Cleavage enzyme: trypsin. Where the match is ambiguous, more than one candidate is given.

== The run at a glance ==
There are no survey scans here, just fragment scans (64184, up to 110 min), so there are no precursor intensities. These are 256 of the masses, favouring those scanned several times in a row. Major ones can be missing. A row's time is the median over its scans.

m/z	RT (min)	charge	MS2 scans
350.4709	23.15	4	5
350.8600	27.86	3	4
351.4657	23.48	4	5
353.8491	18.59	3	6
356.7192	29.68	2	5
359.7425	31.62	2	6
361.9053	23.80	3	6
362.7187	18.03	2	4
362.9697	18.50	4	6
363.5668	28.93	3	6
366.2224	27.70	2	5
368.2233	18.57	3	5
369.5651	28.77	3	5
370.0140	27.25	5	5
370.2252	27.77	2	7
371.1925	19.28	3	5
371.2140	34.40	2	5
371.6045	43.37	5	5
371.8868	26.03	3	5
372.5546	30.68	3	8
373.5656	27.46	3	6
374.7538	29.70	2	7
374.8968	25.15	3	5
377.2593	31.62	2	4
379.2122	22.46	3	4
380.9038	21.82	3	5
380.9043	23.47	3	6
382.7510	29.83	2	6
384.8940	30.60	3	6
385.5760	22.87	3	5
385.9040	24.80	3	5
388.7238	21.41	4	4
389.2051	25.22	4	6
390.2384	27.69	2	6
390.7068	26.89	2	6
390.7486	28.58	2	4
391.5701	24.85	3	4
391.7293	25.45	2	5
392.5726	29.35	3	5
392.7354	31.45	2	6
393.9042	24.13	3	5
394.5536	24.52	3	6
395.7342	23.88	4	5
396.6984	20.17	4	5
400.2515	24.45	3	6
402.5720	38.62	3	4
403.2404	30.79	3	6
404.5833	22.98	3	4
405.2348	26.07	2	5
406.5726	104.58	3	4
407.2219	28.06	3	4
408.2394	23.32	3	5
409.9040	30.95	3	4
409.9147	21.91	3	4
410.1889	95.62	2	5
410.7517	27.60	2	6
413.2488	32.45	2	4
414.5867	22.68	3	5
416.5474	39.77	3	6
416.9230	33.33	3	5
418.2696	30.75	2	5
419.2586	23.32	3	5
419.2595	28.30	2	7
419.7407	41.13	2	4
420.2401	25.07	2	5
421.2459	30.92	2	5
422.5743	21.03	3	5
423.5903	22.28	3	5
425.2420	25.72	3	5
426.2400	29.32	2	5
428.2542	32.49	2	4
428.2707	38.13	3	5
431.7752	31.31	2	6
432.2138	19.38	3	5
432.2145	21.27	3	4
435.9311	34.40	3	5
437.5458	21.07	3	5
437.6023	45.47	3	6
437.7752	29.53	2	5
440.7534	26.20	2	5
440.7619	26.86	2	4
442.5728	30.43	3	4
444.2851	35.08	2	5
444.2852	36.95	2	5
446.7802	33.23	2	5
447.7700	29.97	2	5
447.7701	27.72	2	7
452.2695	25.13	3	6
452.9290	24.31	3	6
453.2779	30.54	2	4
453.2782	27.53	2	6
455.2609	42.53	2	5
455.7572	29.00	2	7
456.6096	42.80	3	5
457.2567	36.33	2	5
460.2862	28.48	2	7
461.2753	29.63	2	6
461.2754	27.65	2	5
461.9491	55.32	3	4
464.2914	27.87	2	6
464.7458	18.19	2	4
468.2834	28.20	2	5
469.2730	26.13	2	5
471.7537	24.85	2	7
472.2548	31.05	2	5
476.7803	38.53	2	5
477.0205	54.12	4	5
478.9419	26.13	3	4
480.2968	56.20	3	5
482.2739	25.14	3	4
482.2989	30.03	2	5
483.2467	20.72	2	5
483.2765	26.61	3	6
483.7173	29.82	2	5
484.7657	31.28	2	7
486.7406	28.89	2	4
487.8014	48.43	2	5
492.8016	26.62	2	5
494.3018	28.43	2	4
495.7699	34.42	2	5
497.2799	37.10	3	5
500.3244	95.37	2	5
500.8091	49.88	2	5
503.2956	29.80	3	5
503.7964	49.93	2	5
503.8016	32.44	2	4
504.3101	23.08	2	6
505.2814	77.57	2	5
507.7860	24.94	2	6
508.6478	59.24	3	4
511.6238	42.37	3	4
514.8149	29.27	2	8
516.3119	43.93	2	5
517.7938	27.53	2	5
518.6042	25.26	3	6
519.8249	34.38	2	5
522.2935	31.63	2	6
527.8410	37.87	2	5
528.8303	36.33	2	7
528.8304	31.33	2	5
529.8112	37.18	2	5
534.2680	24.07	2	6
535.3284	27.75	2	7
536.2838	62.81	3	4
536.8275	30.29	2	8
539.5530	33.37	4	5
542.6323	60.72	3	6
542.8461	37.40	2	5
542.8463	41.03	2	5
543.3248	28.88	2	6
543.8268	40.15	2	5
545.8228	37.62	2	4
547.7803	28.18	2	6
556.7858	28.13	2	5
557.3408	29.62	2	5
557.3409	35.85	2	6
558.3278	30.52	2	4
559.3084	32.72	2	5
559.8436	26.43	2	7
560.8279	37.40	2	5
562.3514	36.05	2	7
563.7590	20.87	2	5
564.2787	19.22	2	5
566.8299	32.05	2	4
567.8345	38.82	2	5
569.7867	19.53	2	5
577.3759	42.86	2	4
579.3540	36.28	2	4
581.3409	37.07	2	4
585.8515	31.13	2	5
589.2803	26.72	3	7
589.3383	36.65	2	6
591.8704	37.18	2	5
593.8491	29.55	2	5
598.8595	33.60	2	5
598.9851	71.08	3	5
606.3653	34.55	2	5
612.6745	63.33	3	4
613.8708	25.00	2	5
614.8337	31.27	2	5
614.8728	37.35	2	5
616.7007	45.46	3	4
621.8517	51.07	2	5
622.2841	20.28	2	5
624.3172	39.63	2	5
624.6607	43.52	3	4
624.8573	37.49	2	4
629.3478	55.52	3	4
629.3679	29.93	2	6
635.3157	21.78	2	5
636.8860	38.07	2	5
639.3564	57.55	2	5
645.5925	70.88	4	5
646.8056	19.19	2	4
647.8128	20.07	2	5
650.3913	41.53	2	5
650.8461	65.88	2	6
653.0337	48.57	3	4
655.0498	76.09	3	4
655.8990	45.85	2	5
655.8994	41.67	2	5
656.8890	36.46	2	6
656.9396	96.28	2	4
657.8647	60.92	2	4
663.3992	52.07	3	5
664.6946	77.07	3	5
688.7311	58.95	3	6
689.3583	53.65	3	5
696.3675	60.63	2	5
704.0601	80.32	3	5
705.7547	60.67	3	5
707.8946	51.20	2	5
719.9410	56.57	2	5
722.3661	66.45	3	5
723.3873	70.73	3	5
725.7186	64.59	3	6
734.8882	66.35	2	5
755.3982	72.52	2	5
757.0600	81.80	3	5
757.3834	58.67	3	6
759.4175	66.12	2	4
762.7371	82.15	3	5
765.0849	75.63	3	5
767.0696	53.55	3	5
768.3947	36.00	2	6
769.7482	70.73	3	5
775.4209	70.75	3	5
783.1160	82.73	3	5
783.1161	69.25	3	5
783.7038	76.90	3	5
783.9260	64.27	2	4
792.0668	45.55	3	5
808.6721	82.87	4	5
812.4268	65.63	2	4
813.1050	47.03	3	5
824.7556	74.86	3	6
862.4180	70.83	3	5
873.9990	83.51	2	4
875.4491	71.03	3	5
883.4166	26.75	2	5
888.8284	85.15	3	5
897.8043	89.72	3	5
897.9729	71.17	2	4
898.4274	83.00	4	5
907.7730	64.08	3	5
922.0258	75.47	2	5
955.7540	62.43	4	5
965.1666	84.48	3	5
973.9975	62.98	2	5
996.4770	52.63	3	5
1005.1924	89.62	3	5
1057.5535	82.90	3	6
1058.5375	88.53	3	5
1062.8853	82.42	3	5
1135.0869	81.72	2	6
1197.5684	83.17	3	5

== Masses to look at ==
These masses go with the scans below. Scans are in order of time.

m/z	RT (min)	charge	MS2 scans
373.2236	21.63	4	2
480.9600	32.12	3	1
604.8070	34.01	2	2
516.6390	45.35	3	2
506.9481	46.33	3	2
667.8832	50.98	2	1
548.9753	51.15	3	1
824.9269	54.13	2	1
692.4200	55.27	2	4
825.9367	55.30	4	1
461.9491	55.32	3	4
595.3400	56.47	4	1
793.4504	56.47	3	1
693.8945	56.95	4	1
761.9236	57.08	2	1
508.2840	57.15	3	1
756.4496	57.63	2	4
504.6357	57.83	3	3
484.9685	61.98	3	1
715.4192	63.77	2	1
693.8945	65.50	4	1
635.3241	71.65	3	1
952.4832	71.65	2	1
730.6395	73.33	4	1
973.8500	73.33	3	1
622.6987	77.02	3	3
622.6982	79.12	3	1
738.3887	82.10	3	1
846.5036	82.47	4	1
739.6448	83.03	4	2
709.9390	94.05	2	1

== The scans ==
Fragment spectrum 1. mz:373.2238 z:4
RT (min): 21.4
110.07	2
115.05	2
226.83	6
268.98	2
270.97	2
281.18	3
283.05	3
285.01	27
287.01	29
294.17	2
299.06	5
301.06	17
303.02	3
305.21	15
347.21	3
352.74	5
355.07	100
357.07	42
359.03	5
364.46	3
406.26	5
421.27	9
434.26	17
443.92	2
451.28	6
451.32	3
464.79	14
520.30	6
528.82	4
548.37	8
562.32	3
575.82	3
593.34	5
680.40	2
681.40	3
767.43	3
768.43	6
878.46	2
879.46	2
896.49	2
Proposed peptide: [+304.2071]-EQSHRPK[+304.2071] (almost certain)
Matched peaks:
110.07 → Imm-H
281.18 → y_4+++
305.21 → intact tag
352.74 → y_3++
406.26 → a_1
421.27 → y_4++
434.26 → b_1
451.32 → y_1
464.79 → y_5++
520.30 → y_6-NH3++
528.82 → y_6++
548.37 → y_2
562.32 → b_2

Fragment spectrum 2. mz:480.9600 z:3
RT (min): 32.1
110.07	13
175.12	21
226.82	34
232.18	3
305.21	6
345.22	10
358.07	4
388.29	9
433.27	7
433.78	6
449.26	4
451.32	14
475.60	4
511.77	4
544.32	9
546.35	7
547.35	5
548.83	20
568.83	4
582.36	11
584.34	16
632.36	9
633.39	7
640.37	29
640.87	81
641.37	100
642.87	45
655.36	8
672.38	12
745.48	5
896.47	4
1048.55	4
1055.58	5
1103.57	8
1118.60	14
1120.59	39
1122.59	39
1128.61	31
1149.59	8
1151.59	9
Proposed peptide: [+304.2071]-EK[+304.2071]TEAVR (highly likely)
Matched peaks:
175.12 → y_1
305.21 → intact tag
345.22 → y_3
433.78 → b_2++
548.83 → b_4++
584.34 → b_5++

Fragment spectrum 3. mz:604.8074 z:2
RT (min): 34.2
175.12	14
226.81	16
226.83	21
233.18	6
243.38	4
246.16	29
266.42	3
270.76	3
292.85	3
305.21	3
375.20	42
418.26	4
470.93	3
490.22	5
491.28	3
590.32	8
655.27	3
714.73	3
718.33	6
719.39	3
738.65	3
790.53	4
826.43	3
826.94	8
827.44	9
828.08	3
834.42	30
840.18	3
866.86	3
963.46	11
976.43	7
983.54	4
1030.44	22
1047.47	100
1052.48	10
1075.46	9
Proposed peptide: [+304.2071]-GQ[+0.9840]DLDEAR (almost certain)
Matched peaks:
175.12 → y_1
246.16 → y_2
305.21 → intact tag
375.20 → y_3
490.22 → y_4
491.28 → b_2
718.33 → y_6
719.39 → b_4
834.42 → b_5
963.46 → b_6

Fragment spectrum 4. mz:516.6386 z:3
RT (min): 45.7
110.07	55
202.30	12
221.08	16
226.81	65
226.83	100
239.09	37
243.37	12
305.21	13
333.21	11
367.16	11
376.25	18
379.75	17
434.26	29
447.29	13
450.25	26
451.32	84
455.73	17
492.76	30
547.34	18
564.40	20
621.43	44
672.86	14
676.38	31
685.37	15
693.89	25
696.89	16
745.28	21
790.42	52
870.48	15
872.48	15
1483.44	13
Proposed peptide: [+304.2071]-Q[+0.9840]LENHGLK[+304.2071] (almost certain)
Matched peaks:
110.07 → Imm-H
305.21 → intact tag
379.75 → y_4++
434.26 → b_1
451.32 → y_1
455.73 → b_5-NH3++
492.76 → b_6++
547.34 → b_2
564.40 → y_2
621.43 → y_3
676.38 → b_3
790.42 → b_4

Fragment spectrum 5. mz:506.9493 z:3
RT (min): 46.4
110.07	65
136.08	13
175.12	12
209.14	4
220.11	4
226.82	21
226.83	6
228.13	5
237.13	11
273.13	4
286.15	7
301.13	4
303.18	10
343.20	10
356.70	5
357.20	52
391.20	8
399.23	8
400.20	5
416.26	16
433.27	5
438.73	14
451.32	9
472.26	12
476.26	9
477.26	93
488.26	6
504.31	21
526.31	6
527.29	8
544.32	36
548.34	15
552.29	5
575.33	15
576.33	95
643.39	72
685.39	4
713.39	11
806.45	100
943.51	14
Proposed peptide: [+304.2071]-GDVHYVQIGAR (almost certain)
Matched peaks:
110.07 → Imm-H
136.08 → Imm-Y
175.12 → y_1
209.14 → VH-CO internal
228.13 → VQ internal
237.13 → VH internal
273.13 → HY-CO internal
286.15 → y_3-NH3
301.13 → HY internal
303.18 → y_3
357.20 → b_4++
391.20 → YVQ internal
399.23 → y_4-NH3
400.20 → VHY internal
416.26 → y_4
438.73 → b_5++
472.26 → y_8++
477.26 → b_2
488.26 → b_6++
527.29 → y_5-NH3
544.32 → y_5
548.34 → a_3
552.29 → b_7++
576.33 → b_3
643.39 → y_6
685.39 → a_4
713.39 → b_4
806.45 → y_7
943.51 → y_8

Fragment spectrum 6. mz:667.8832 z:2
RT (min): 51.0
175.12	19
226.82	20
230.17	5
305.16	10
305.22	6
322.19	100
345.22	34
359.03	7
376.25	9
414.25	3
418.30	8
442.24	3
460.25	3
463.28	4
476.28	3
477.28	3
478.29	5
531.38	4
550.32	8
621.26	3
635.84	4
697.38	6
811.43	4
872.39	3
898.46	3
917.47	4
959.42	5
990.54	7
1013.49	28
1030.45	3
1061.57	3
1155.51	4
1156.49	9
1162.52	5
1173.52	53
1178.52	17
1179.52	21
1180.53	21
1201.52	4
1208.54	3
Proposed peptide: [+304.2071]-LIQESDAVR (almost certain)
Matched peaks:
175.12 → y_1
305.22 → intact tag
345.22 → y_3
418.30 → b_1
442.24 → y_4-H2O
460.25 → y_4
531.38 → b_2
917.47 → y_8
990.54 → b_6
1061.57 → b_7

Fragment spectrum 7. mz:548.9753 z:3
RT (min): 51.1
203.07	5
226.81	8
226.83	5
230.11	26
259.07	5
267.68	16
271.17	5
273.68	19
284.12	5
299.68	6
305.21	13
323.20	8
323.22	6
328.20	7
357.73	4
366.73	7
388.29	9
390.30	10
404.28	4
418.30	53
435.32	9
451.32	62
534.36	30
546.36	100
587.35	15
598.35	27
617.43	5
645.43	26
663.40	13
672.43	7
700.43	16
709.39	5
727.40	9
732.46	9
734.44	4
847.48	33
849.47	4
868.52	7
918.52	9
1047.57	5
Proposed peptide: [+304.2071]-IQVSDAEM[+15.9949]K[+304.2071] (almost certain)
Matched peaks:
203.07 → SD internal
267.68 → y_2-CH4SO++
299.68 → y_2++
305.21 → intact tag
390.30 → a_1
418.30 → b_1
451.32 → y_1
534.36 → y_2-CH4SO
546.36 → b_2
598.35 → y_2
617.43 → a_3
645.43 → b_3
663.40 → y_3-CH4SO
709.39 → y_3-H2O
727.40 → y_3
732.46 → b_4
734.44 → y_4-CH4SO
847.48 → b_5
849.47 → y_5-CH4SO
918.52 → b_6
1047.57 → b_7

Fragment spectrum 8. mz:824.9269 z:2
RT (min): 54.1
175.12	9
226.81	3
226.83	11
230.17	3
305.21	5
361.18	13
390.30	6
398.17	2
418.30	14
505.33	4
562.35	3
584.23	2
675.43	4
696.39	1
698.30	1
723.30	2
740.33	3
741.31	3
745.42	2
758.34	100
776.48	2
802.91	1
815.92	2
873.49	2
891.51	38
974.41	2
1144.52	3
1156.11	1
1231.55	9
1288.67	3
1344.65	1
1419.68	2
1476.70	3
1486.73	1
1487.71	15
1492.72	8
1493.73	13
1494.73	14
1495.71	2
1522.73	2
Proposed peptide: [+304.2071]-ISGLTDPQGDADR (almost certain)
Matched peaks:
175.12 → y_1
305.21 → intact tag
361.18 → y_3
390.30 → a_1
398.17 → DPQG internal
418.30 → b_1
505.33 → b_2
562.35 → b_3
584.23 → PQGDAD internal
675.43 → b_4
740.33 → y_7-H2O
741.31 → y_7-NH3
758.34 → y_7
776.48 → b_5
815.92 → prec-H2O++
873.49 → b_6-H2O
891.51 → b_6
974.41 → y_9
1144.52 → y_11
1231.55 → y_12
1288.67 → b_10

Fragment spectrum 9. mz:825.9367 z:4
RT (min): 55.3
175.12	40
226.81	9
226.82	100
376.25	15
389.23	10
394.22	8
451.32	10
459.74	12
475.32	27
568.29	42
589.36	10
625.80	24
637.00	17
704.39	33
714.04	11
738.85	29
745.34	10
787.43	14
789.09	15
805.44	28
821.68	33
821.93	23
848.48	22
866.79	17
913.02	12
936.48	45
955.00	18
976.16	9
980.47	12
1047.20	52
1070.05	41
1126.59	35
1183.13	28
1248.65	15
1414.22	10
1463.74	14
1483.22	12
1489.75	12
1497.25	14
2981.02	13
Proposed peptide: [+304.2071]-AVNDTMLLTEK[+304.2071]PEDRPQHQQADR (almost certain)
Matched peaks:
175.12 → y_1
376.25 → b_1
475.32 → b_2
568.29 → y_9++
589.36 → b_3
625.80 → y_10++
637.00 → y_13+++
704.39 → b_4
738.85 → y_12++
787.43 → b_5-H2O
789.09 → y_17+++
805.44 → b_5
821.68 → prec-NH3++++
821.93 → prec-NH3++++ iso1
913.02 → b_11++
936.48 → b_6
955.00 → y_13++
1070.05 → y_15++
1126.59 → y_16++
1183.13 → y_17++
1248.65 → y_18++

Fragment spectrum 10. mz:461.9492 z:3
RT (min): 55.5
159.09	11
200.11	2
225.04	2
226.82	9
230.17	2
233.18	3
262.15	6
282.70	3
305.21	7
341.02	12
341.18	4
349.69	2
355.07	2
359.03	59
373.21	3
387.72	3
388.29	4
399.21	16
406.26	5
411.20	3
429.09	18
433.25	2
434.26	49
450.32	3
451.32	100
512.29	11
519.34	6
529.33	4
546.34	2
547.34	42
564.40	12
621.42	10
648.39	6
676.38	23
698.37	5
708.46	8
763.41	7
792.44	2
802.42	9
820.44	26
Proposed peptide: [+304.2071]-ELESGLK[+304.2071] (almost certain)
Matched peaks:
282.70 → y_2++
305.21 → intact tag
406.26 → a_1
434.26 → b_1
451.32 → y_1
519.34 → a_2
529.33 → b_2-H2O
547.34 → b_2
564.40 → y_2
621.42 → y_3
648.39 → a_3
676.38 → b_3
708.46 → y_4
763.41 → b_4
792.44 → a_5
802.42 → b_5-H2O
820.44 → b_5

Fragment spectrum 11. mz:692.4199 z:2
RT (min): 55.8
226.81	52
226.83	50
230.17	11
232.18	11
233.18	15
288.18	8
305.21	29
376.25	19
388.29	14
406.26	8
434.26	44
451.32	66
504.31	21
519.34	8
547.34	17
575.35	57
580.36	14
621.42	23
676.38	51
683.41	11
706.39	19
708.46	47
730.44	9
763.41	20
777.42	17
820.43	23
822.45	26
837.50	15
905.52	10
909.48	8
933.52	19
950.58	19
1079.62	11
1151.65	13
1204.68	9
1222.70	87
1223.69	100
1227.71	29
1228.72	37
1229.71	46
The same neutral mass as scan 10, at another charge and at about the same time. Recurring here: scan 10's b_1, b_2, b_3, b_4, b_5, y_1, y_3 and y_4.
Proposed peptide: [+304.2071]-ELESGLK[+304.2071] (almost certain)
Matched peaks:
305.21 → intact tag
406.26 → a_1
434.26 → b_1
451.32 → y_1
519.34 → a_2
547.34 → b_2
621.42 → y_3
676.38 → b_3
683.41 → prec-H2O++
708.46 → y_4
763.41 → b_4
820.43 → b_5
837.50 → y_5
905.52 → a_6
933.52 → b_6
950.58 → y_6

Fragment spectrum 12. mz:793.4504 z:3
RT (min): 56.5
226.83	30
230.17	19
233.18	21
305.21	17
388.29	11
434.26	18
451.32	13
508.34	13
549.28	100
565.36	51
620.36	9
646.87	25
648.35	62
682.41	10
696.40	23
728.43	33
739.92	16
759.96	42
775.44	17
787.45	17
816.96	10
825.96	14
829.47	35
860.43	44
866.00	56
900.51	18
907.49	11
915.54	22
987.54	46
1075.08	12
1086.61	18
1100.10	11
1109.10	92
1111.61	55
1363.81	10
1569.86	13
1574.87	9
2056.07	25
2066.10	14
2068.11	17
Proposed peptide: [+304.2071]-EDVPDK[+304.2071]VSATYGGK[+304.2071] (almost certain)
Matched peaks:
305.21 → intact tag
434.26 → b_1
451.32 → y_1
508.34 → y_2
549.28 → b_2
565.36 → y_3
620.36 → a_3
646.87 → b_6++
648.35 → b_3
696.40 → b_7++
728.43 → y_4
739.92 → b_8++
759.96 → y_9++
775.44 → b_9++
787.45 → prec-H2O+++
816.96 → b_10-H2O++
825.96 → b_10++
829.47 → y_5
860.43 → b_5
866.00 → y_11++
900.51 → y_6
907.49 → b_11++
915.54 → y_12++
987.54 → y_7
1086.61 → y_8

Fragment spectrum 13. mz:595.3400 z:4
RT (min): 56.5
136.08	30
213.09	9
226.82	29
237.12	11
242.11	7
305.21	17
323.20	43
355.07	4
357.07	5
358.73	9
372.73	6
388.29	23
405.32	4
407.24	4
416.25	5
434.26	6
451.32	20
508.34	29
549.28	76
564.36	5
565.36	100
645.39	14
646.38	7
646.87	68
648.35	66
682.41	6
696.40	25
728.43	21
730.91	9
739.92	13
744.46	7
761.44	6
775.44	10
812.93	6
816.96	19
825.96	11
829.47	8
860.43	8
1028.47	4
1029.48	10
The same neutral mass as scan 12, in a different charge state and at about the same time. The peaks in common include scan 12's b_8++, b_9++, b_10++, y_1, y_2, y_3, y_4 and y_5.
Proposed peptide: [+304.2071]-EDVPDK[+304.2071]VSATYGGK[+304.2071] (almost certain)
Matched peaks:
136.08 → Imm-Y
213.09 → PD internal
305.21 → intact tag
434.26 → b_1
451.32 → y_1
508.34 → y_2
549.28 → b_2
565.36 → y_3
645.39 → PDK[+304.2071] internal
646.87 → b_6++
648.35 → b_3
696.40 → b_7++
728.43 → y_4
730.91 → b_8-H2O++
739.92 → b_8++
744.46 → VPDK[+304.2071] internal
775.44 → b_9++
816.96 → b_10-H2O++
825.96 → b_10++
829.47 → y_5
860.43 → b_5

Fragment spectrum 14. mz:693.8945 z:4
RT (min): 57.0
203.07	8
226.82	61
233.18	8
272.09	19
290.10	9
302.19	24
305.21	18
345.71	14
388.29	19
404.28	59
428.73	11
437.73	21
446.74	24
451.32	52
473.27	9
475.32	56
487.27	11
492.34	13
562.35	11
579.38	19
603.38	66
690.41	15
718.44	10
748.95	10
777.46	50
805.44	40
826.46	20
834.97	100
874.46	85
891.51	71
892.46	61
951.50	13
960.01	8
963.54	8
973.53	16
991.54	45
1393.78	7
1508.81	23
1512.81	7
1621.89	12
Proposed peptide: [+304.2071]-VAQSDSVIN[+0.9840]GLK[+304.2071]EENQK[+304.2071] (almost certain)
Matched peaks:
203.07 → SD internal
272.09 → SDS-H2O internal
290.10 → SDS internal
305.21 → intact tag
404.28 → b_1
451.32 → y_1
475.32 → b_2
562.35 → y_2-NH3
579.38 → y_2
603.38 → b_3
690.41 → b_4
718.44 → N[+0.9840]GLK[+304.2071] internal
748.95 → y_7++
777.46 → y_8++
805.44 → b_5
826.46 → y_9-NH3++
834.97 → y_9++
874.46 → b_6-H2O
891.51 → y_10++
892.46 → b_6
951.50 → y_5
963.54 → a_7
973.53 → b_7-H2O
991.54 → b_7

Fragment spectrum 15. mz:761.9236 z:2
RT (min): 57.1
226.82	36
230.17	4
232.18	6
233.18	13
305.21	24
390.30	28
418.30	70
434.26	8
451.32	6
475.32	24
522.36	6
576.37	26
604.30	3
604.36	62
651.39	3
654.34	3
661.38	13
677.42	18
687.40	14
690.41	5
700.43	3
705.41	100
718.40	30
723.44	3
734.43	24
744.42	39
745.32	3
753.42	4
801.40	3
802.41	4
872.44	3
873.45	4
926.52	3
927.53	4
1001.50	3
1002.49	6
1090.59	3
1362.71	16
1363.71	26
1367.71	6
Proposed peptide: [+304.2071]-EYGFAEAK[+304.2071] (almost certain)
Matched peaks:
305.21 → intact tag
434.26 → b_1
451.32 → y_1
522.36 → y_2
651.39 → y_3
654.34 → b_3
705.41 → y_4-NH3
753.42 → prec-NH3++
801.40 → b_4
872.44 → b_5
926.52 → y_6
1001.50 → b_6

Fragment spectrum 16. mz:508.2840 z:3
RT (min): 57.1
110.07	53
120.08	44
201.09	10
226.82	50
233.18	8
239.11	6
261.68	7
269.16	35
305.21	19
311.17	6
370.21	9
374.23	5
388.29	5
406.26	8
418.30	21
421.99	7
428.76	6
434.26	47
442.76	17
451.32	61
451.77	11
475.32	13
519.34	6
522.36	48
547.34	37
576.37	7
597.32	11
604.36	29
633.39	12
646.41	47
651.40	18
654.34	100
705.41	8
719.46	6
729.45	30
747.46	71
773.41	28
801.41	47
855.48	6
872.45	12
Same neutral mass as scan 15, in a different charge state and at about the same time. Recurring here: scan 15's b_1, b_3, b_4, b_5, y_1, y_2 and y_3.
Proposed peptide: [+304.2071]-EYGFAEAK[+304.2071] (almost certain)
Matched peaks:
120.08 → Imm-F
201.09 → AE internal
261.68 → y_2++
305.21 → intact tag
406.26 → a_1
434.26 → b_1
451.32 → y_1
522.36 → y_2
597.32 → b_2
633.39 → y_3-H2O
651.40 → y_3
654.34 → b_3
705.41 → y_4-NH3
773.41 → a_4
801.41 → b_4
872.45 → b_5

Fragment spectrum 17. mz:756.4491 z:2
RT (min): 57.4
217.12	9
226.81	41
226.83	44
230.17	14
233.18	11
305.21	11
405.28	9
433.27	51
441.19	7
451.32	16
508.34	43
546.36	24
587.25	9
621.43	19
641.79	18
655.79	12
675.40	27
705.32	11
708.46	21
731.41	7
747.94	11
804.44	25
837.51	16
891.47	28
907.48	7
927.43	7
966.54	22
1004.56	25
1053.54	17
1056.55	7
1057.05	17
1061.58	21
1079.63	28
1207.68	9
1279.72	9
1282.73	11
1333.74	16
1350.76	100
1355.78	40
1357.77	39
Proposed peptide: [+304.2071]-QLEESLGK[+304.2071] (almost certain)
Matched peaks:
305.21 → intact tag
405.28 → a_1
433.27 → b_1
451.32 → y_1
508.34 → y_2
546.36 → b_2
621.43 → y_3
675.40 → b_3
708.46 → y_4
747.94 → prec-NH3++
804.44 → b_4
837.51 → y_5
891.47 → b_5
966.54 → y_6
1004.56 → b_6
1061.58 → b_7
1079.63 → y_7

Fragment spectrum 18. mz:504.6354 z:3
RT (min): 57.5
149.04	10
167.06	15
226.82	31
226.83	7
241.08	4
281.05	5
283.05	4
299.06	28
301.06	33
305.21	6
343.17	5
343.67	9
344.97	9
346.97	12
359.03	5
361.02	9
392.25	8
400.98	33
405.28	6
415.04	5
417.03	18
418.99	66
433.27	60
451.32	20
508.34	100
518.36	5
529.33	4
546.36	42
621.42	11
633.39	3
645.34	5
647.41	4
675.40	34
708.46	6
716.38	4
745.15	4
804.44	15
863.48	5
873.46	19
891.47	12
The same neutral mass as scan 17, in a different charge state and at about the same time. Shared peaks include scan 17's b_2, b_3, b_4, b_5, y_1, y_2, y_3 and y_4.
Proposed peptide: [+304.2071]-QLEESLGK[+304.2071] (almost certain)
Matched peaks:
305.21 → intact tag
405.28 → a_1
433.27 → b_1
451.32 → y_1
508.34 → y_2
518.36 → a_2
529.33 → b_2-NH3
546.36 → b_2
621.42 → y_3
647.41 → a_3
675.40 → b_3
708.46 → y_4
804.44 → b_4
863.48 → a_5
873.46 → b_5-H2O
891.47 → b_5

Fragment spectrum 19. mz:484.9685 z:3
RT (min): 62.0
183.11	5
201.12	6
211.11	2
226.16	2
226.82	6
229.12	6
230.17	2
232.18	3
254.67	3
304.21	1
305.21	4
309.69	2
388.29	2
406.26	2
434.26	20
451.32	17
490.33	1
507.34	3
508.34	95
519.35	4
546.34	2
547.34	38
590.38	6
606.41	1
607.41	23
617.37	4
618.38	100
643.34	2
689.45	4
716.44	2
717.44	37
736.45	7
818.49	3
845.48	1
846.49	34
Proposed peptide: [+304.2071]-ELAVEVGK[+304.2071] (almost certain)
Matched peaks:
201.12 → VE-CO internal
211.11 → VE-H2O internal
226.16 → y_1++
229.12 → VE internal
254.67 → y_2++
304.21 → y_3++
305.21 → intact tag
406.26 → a_1
434.26 → b_1
451.32 → y_1
490.33 → y_2-H2O
508.34 → y_2
519.35 → a_2
547.34 → b_2
590.38 → a_3
607.41 → y_3
618.38 → b_3
689.45 → a_4
717.44 → b_4
736.45 → y_4
818.49 → y_5-NH3
846.49 → b_5

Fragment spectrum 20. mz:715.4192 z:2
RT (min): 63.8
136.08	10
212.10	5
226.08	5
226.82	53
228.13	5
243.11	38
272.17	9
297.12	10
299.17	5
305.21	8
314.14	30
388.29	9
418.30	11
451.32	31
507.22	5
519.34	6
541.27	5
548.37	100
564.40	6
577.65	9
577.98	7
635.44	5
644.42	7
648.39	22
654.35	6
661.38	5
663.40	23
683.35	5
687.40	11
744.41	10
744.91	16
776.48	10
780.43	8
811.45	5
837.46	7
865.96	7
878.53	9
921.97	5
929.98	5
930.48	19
Proposed peptide: NQALNLIDPK[+304.2071] (almost certain)
Matched peaks:
226.08 → b_2-NH3
228.13 → LN internal
243.11 → b_2
297.12 → b_3-NH3
299.17 → ALN internal
305.21 → intact tag
314.14 → b_3
451.32 → y_1
541.27 → b_5
548.37 → y_2
654.35 → b_6
663.40 → y_3
776.48 → y_4

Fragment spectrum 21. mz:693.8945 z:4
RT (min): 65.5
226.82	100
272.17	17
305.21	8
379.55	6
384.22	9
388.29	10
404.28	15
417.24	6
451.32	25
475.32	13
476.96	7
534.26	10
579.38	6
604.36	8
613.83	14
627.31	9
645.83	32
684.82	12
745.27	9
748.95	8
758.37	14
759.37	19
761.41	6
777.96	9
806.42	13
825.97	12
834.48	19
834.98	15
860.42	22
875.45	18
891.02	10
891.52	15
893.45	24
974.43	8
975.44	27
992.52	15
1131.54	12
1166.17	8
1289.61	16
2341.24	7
Same precursor as scan 14, but 9 min later. A modification may sit on another residue here, which would move the fragments between the two sites. The peaks in common include scan 14's b_1, b_2, y_1, y_2 and y_7++.
Proposed peptide: [+304.2071]-VAQ[+0.9840]SDSVINGLK[+304.2071]EENQK[+304.2071] (almost certain)
Matched peaks:
305.21 → intact tag
384.22 → VING internal
404.28 → b_1
451.32 → y_1
475.32 → b_2
579.38 → y_2
604.36 → b_3
748.95 → y_7++
806.42 → b_5
825.97 → y_9-NH3++
834.48 → y_9++
875.45 → b_6-H2O
891.02 → y_10++
891.52 → y_10++ iso1
893.45 → b_6
992.52 → b_7

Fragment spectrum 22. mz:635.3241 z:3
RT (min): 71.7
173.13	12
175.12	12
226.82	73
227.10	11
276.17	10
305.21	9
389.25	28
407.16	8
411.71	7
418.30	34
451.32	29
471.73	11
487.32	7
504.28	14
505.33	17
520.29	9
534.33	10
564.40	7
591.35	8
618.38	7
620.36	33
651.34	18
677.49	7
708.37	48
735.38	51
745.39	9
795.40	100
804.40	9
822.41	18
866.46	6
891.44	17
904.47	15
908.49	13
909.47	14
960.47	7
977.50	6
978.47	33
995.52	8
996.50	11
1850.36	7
Proposed peptide: [+304.2071]-LSDDSSSLSGFDLTR (almost certain)
Matched peaks:
175.12 → y_1
276.17 → y_2
305.21 → intact tag
389.25 → y_3
407.16 → SGFD internal
418.30 → b_1
487.32 → b_2-H2O
504.28 → y_4
505.33 → b_2
620.36 → b_3
651.34 → y_5
708.37 → y_6
735.38 → b_4
795.40 → y_7
804.40 → b_5-H2O
822.41 → b_5
891.44 → b_6-H2O
908.49 → y_8
977.50 → y_9-H2O
978.47 → b_7-H2O
995.52 → y_9

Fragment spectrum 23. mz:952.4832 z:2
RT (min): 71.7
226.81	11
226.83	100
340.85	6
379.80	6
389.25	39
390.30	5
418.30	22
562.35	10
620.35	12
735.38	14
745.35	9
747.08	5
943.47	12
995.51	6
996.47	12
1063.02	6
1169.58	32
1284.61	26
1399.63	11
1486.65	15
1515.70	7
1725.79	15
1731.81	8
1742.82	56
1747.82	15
Same neutral mass as scan 22, in a different charge state and at about the same time. The peaks in common include scan 22's b_1, b_3, b_4, y_3 and y_9.
Proposed peptide: [+304.2071]-LSDDSSSLSGFDLTR (almost certain)
Matched peaks:
389.25 → y_3
390.30 → a_1
418.30 → b_1
620.35 → b_3
735.38 → b_4
943.47 → prec-H2O++
995.51 → y_9
996.47 → b_7
1169.58 → y_11
1284.61 → y_12
1399.63 → y_13
1486.65 → y_14
1515.70 → b_12

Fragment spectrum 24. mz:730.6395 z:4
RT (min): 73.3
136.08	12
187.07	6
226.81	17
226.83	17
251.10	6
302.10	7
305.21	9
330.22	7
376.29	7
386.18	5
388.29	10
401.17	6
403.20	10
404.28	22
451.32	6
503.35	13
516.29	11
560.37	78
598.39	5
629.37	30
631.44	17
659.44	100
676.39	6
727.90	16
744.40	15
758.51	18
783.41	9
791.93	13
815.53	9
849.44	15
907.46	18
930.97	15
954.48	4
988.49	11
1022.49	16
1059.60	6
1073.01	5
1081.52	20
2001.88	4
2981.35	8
Proposed peptide: [+304.2071]-VVGVVGEDYDQK[+304.2071]DYDLLNNR (almost certain)
Matched peaks:
136.08 → Imm-Y
187.07 → GE internal
302.10 → GED internal
305.21 → intact tag
376.29 → a_1
386.18 → y_3-NH3
401.17 → VGED internal
403.20 → y_3
404.28 → b_1
503.35 → b_2
516.29 → y_4
560.37 → b_3
629.37 → y_5
631.44 → a_4
659.44 → b_4
676.39 → DQK[+304.2071] internal
727.90 → y_9++
744.40 → y_6
758.51 → b_5
783.41 → y_10-NH3++
791.93 → y_10++
815.53 → b_6
849.44 → y_11++
907.46 → y_7
930.97 → y_12++
988.49 → y_13++
1022.49 → y_8
1059.60 → b_8
1073.01 → y_15-NH3++
1081.52 → y_15++

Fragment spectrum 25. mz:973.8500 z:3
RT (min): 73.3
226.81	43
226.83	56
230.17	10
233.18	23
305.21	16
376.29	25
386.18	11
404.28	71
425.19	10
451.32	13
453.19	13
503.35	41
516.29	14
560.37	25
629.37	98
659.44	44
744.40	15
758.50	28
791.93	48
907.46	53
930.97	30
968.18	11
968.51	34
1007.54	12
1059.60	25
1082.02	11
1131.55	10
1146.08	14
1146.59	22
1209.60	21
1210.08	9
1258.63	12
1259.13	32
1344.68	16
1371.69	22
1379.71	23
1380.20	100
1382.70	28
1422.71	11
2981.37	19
The same neutral mass as scan 24, in a different charge state and at about the same time. Shared peaks include that scan's b_5, b_8, y_4, y_5, y_6, y_7, y_10++ and y_12++.
Proposed peptide: [+304.2071]-VVGVVGEDYDQK[+304.2071]DYDLLNNR (almost certain)
Matched peaks:
305.21 → intact tag
376.29 → a_1
386.18 → y_3-NH3
404.28 → b_1
503.35 → b_2
516.29 → y_4
560.37 → b_3
629.37 → y_5
659.44 → b_4
744.40 → y_6
758.50 → b_5
791.93 → y_10++
907.46 → y_7
930.97 → y_12++
1059.60 → b_8
1146.08 → b_15++
1146.59 → b_15++ iso1
1258.63 → y_19++
1259.13 → y_19++ iso1

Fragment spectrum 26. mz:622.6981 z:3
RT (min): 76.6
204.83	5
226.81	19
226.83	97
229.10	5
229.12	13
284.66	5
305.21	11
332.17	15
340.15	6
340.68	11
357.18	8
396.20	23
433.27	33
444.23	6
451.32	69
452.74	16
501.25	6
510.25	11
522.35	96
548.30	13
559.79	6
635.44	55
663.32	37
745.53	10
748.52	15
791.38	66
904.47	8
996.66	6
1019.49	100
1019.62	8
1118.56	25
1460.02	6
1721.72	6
Proposed peptide: [+304.2071]-QN[+0.9840]DQIDVLLAK[+304.2071] (highly likely)
Matched peaks:
229.12 → ID internal
305.21 → intact tag
357.18 → DQI internal
433.27 → b_1
451.32 → y_1
522.35 → y_2
548.30 → b_2
635.44 → y_3
663.32 → b_3
748.52 → y_4
791.38 → b_4
904.47 → b_5
1019.49 → b_6
1118.56 → b_7

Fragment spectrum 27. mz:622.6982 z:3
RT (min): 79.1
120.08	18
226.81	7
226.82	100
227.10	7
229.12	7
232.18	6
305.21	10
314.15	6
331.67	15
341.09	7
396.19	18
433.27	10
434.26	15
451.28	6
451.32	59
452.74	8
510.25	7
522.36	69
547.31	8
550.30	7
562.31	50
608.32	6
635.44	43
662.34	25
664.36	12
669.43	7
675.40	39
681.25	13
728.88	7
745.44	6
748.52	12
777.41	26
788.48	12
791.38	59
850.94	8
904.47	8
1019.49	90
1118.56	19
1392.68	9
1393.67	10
The same precursor as scan 26, but 2 min later. A modification may sit on another residue here, which would move the fragments between the two sites. The peaks in common include that scan's b_4, b_5, b_6, b_7, y_1, y_2, y_3 and y_4.
Proposed peptide: [+304.2071]-QNDQ[+0.9840]IDVLLAK[+304.2071] (almost certain)
Matched peaks:
229.12 → ID internal
305.21 → intact tag
433.27 → b_1
451.32 → y_1
522.36 → y_2
547.31 → b_2
635.44 → y_3
662.34 → b_3
748.52 → y_4
791.38 → b_4
904.47 → b_5
1019.49 → b_6
1118.56 → b_7

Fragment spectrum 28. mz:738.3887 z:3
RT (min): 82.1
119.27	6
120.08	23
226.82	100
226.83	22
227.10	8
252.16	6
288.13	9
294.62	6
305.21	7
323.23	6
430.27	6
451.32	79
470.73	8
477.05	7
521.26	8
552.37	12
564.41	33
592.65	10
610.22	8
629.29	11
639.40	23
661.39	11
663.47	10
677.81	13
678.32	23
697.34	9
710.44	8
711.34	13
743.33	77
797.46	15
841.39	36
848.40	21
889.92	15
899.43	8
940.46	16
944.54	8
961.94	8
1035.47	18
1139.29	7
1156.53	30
Proposed peptide: [+304.2071]-EEDYVTDIFSASTK[+304.2071] (about even); else [+304.2071]-EEDYVTDLFSASTK[+304.2071] (about even)
Matched peaks, taking the likeliest candidate:
120.08 → Imm-F
305.21 → intact tag
451.32 → y_1
552.37 → y_2
639.40 → y_3
678.32 → b_3
710.44 → y_4
797.46 → y_5
841.39 → b_4
940.46 → b_5
944.54 → y_6
1156.53 → b_7

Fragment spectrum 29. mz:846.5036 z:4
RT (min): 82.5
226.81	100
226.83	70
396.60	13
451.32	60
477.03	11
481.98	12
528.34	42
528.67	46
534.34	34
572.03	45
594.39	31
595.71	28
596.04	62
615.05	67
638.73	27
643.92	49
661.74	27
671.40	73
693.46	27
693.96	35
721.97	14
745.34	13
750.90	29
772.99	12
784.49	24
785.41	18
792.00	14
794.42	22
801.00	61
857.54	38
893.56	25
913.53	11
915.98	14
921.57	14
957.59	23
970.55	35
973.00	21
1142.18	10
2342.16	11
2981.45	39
Proposed peptide: [+304.2071]-K[+304.2071]HSIIVVGTGLAGASAAASLGELGYK[+304.2071] (almost certain)
Matched peaks:
396.60 → b_5+++
451.32 → y_1
534.34 → b_10+++
572.03 → b_11+++
594.39 → b_5++
595.71 → b_12+++
643.92 → b_6++
671.40 → y_3
693.46 → b_7++
693.96 → b_7++ iso1
721.97 → b_8++
784.49 → y_4
792.00 → b_10-H2O++
801.00 → b_10++
857.54 → b_11++
913.53 → y_5
921.57 → b_13++
970.55 → y_6
1142.18 → b_19-NH3++

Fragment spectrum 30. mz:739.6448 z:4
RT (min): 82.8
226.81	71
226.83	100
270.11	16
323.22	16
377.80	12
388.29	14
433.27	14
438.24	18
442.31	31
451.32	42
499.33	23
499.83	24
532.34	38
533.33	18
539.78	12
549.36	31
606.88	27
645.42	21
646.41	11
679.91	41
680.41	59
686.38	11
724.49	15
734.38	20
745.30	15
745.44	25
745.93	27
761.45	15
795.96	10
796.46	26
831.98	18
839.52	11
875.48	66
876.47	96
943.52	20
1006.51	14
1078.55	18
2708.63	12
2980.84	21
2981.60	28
Proposed peptide: [+304.2071]-QVIDDMATDATMFDVN[+0.9840]K[+304.2071]K[+304.2071] (highly likely)
Matched peaks:
433.27 → b_1
442.31 → y_2++
451.32 → y_1
499.83 → y_3++
532.34 → b_2
549.36 → y_4++
606.88 → y_5++
645.42 → b_3
680.41 → y_6++
745.93 → y_7++
796.46 → y_8++
831.98 → y_9++
875.48 → b_5
1006.51 → b_6

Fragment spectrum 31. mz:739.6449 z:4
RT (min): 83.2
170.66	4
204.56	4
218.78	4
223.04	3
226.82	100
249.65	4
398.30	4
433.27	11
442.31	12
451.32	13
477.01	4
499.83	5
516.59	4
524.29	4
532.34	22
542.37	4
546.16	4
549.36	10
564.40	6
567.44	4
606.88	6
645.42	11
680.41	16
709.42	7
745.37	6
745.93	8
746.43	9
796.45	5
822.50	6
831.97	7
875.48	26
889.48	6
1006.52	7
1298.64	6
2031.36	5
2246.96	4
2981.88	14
Same precursor as scan 30 and at about the same time. Shared peaks include scan 30's y_2++, y_3++, y_4++, y_5++, y_6++, y_7++, y_8++ and y_9++.
Proposed peptide: [+304.2071]-QVIDDMATDATMFDVN[+0.9840]K[+304.2071]K[+304.2071] (almost certain)
Matched peaks:
433.27 → b_1
442.31 → y_2++
451.32 → y_1
499.83 → y_3++
532.34 → b_2
549.36 → y_4++
606.88 → y_5++
645.42 → b_3
680.41 → y_6++
745.93 → y_7++
746.43 → y_7++ iso1
796.45 → y_8++
831.97 → y_9++
875.48 → b_5
889.48 → y_10++
1006.52 → b_6

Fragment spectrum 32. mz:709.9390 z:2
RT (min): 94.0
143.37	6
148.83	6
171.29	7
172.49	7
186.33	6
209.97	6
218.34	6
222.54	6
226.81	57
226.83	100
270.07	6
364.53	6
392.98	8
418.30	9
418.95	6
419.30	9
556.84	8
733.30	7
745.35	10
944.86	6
Proposed peptide: no confident match

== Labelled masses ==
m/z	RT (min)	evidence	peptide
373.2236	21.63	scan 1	[+304.2071]-EQSHRPK[+304.2071]
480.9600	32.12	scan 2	[+304.2071]-EK[+304.2071]TEAVR
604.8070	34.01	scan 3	[+304.2071]-GQ[+0.9840]DLDEAR
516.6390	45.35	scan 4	[+304.2071]-Q[+0.9840]LENHGLK[+304.2071]
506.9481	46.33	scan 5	[+304.2071]-GDVHYVQIGAR
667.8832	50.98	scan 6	[+304.2071]-LIQESDAVR
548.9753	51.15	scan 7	[+304.2071]-IQVSDAEM[+15.9949]K[+304.2071]
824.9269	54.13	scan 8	[+304.2071]-ISGLTDPQGDADR
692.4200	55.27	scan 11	[+304.2071]-ELESGLK[+304.2071]
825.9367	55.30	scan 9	[+304.2071]-AVNDTMLLTEK[+304.2071]PEDRPQHQQADR
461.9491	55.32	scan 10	[+304.2071]-ELESGLK[+304.2071]
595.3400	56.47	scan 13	[+304.2071]-EDVPDK[+304.2071]VSATYGGK[+304.2071]
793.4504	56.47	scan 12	[+304.2071]-EDVPDK[+304.2071]VSATYGGK[+304.2071]
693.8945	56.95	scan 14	[+304.2071]-VAQSDSVIN[+0.9840]GLK[+304.2071]EENQK[+304.2071]
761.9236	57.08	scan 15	[+304.2071]-EYGFAEAK[+304.2071]
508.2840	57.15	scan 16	[+304.2071]-EYGFAEAK[+304.2071]
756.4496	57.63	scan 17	[+304.2071]-QLEESLGK[+304.2071]
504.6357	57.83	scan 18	[+304.2071]-QLEESLGK[+304.2071]
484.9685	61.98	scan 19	[+304.2071]-ELAVEVGK[+304.2071]
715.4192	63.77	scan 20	NQALNLIDPK[+304.2071]
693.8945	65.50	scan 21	[+304.2071]-VAQ[+0.9840]SDSVINGLK[+304.2071]EENQK[+304.2071]
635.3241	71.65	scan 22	[+304.2071]-LSDDSSSLSGFDLTR
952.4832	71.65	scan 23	[+304.2071]-LSDDSSSLSGFDLTR
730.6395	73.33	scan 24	[+304.2071]-VVGVVGEDYDQK[+304.2071]DYDLLNNR
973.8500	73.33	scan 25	[+304.2071]-VVGVVGEDYDQK[+304.2071]DYDLLNNR
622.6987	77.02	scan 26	[+304.2071]-QN[+0.9840]DQIDVLLAK[+304.2071]
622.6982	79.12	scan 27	[+304.2071]-QNDQ[+0.9840]IDVLLAK[+304.2071]
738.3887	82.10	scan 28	[+304.2071]-EEDYVTDIFSASTK[+304.2071] (I or L uncertain)
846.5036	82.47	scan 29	[+304.2071]-K[+304.2071]HSIIVVGTGLAGASAAASLGELGYK[+304.2071]
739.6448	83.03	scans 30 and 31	[+304.2071]-QVIDDMATDATMFDVN[+0.9840]K[+304.2071]K[+304.2071]
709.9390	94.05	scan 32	unknown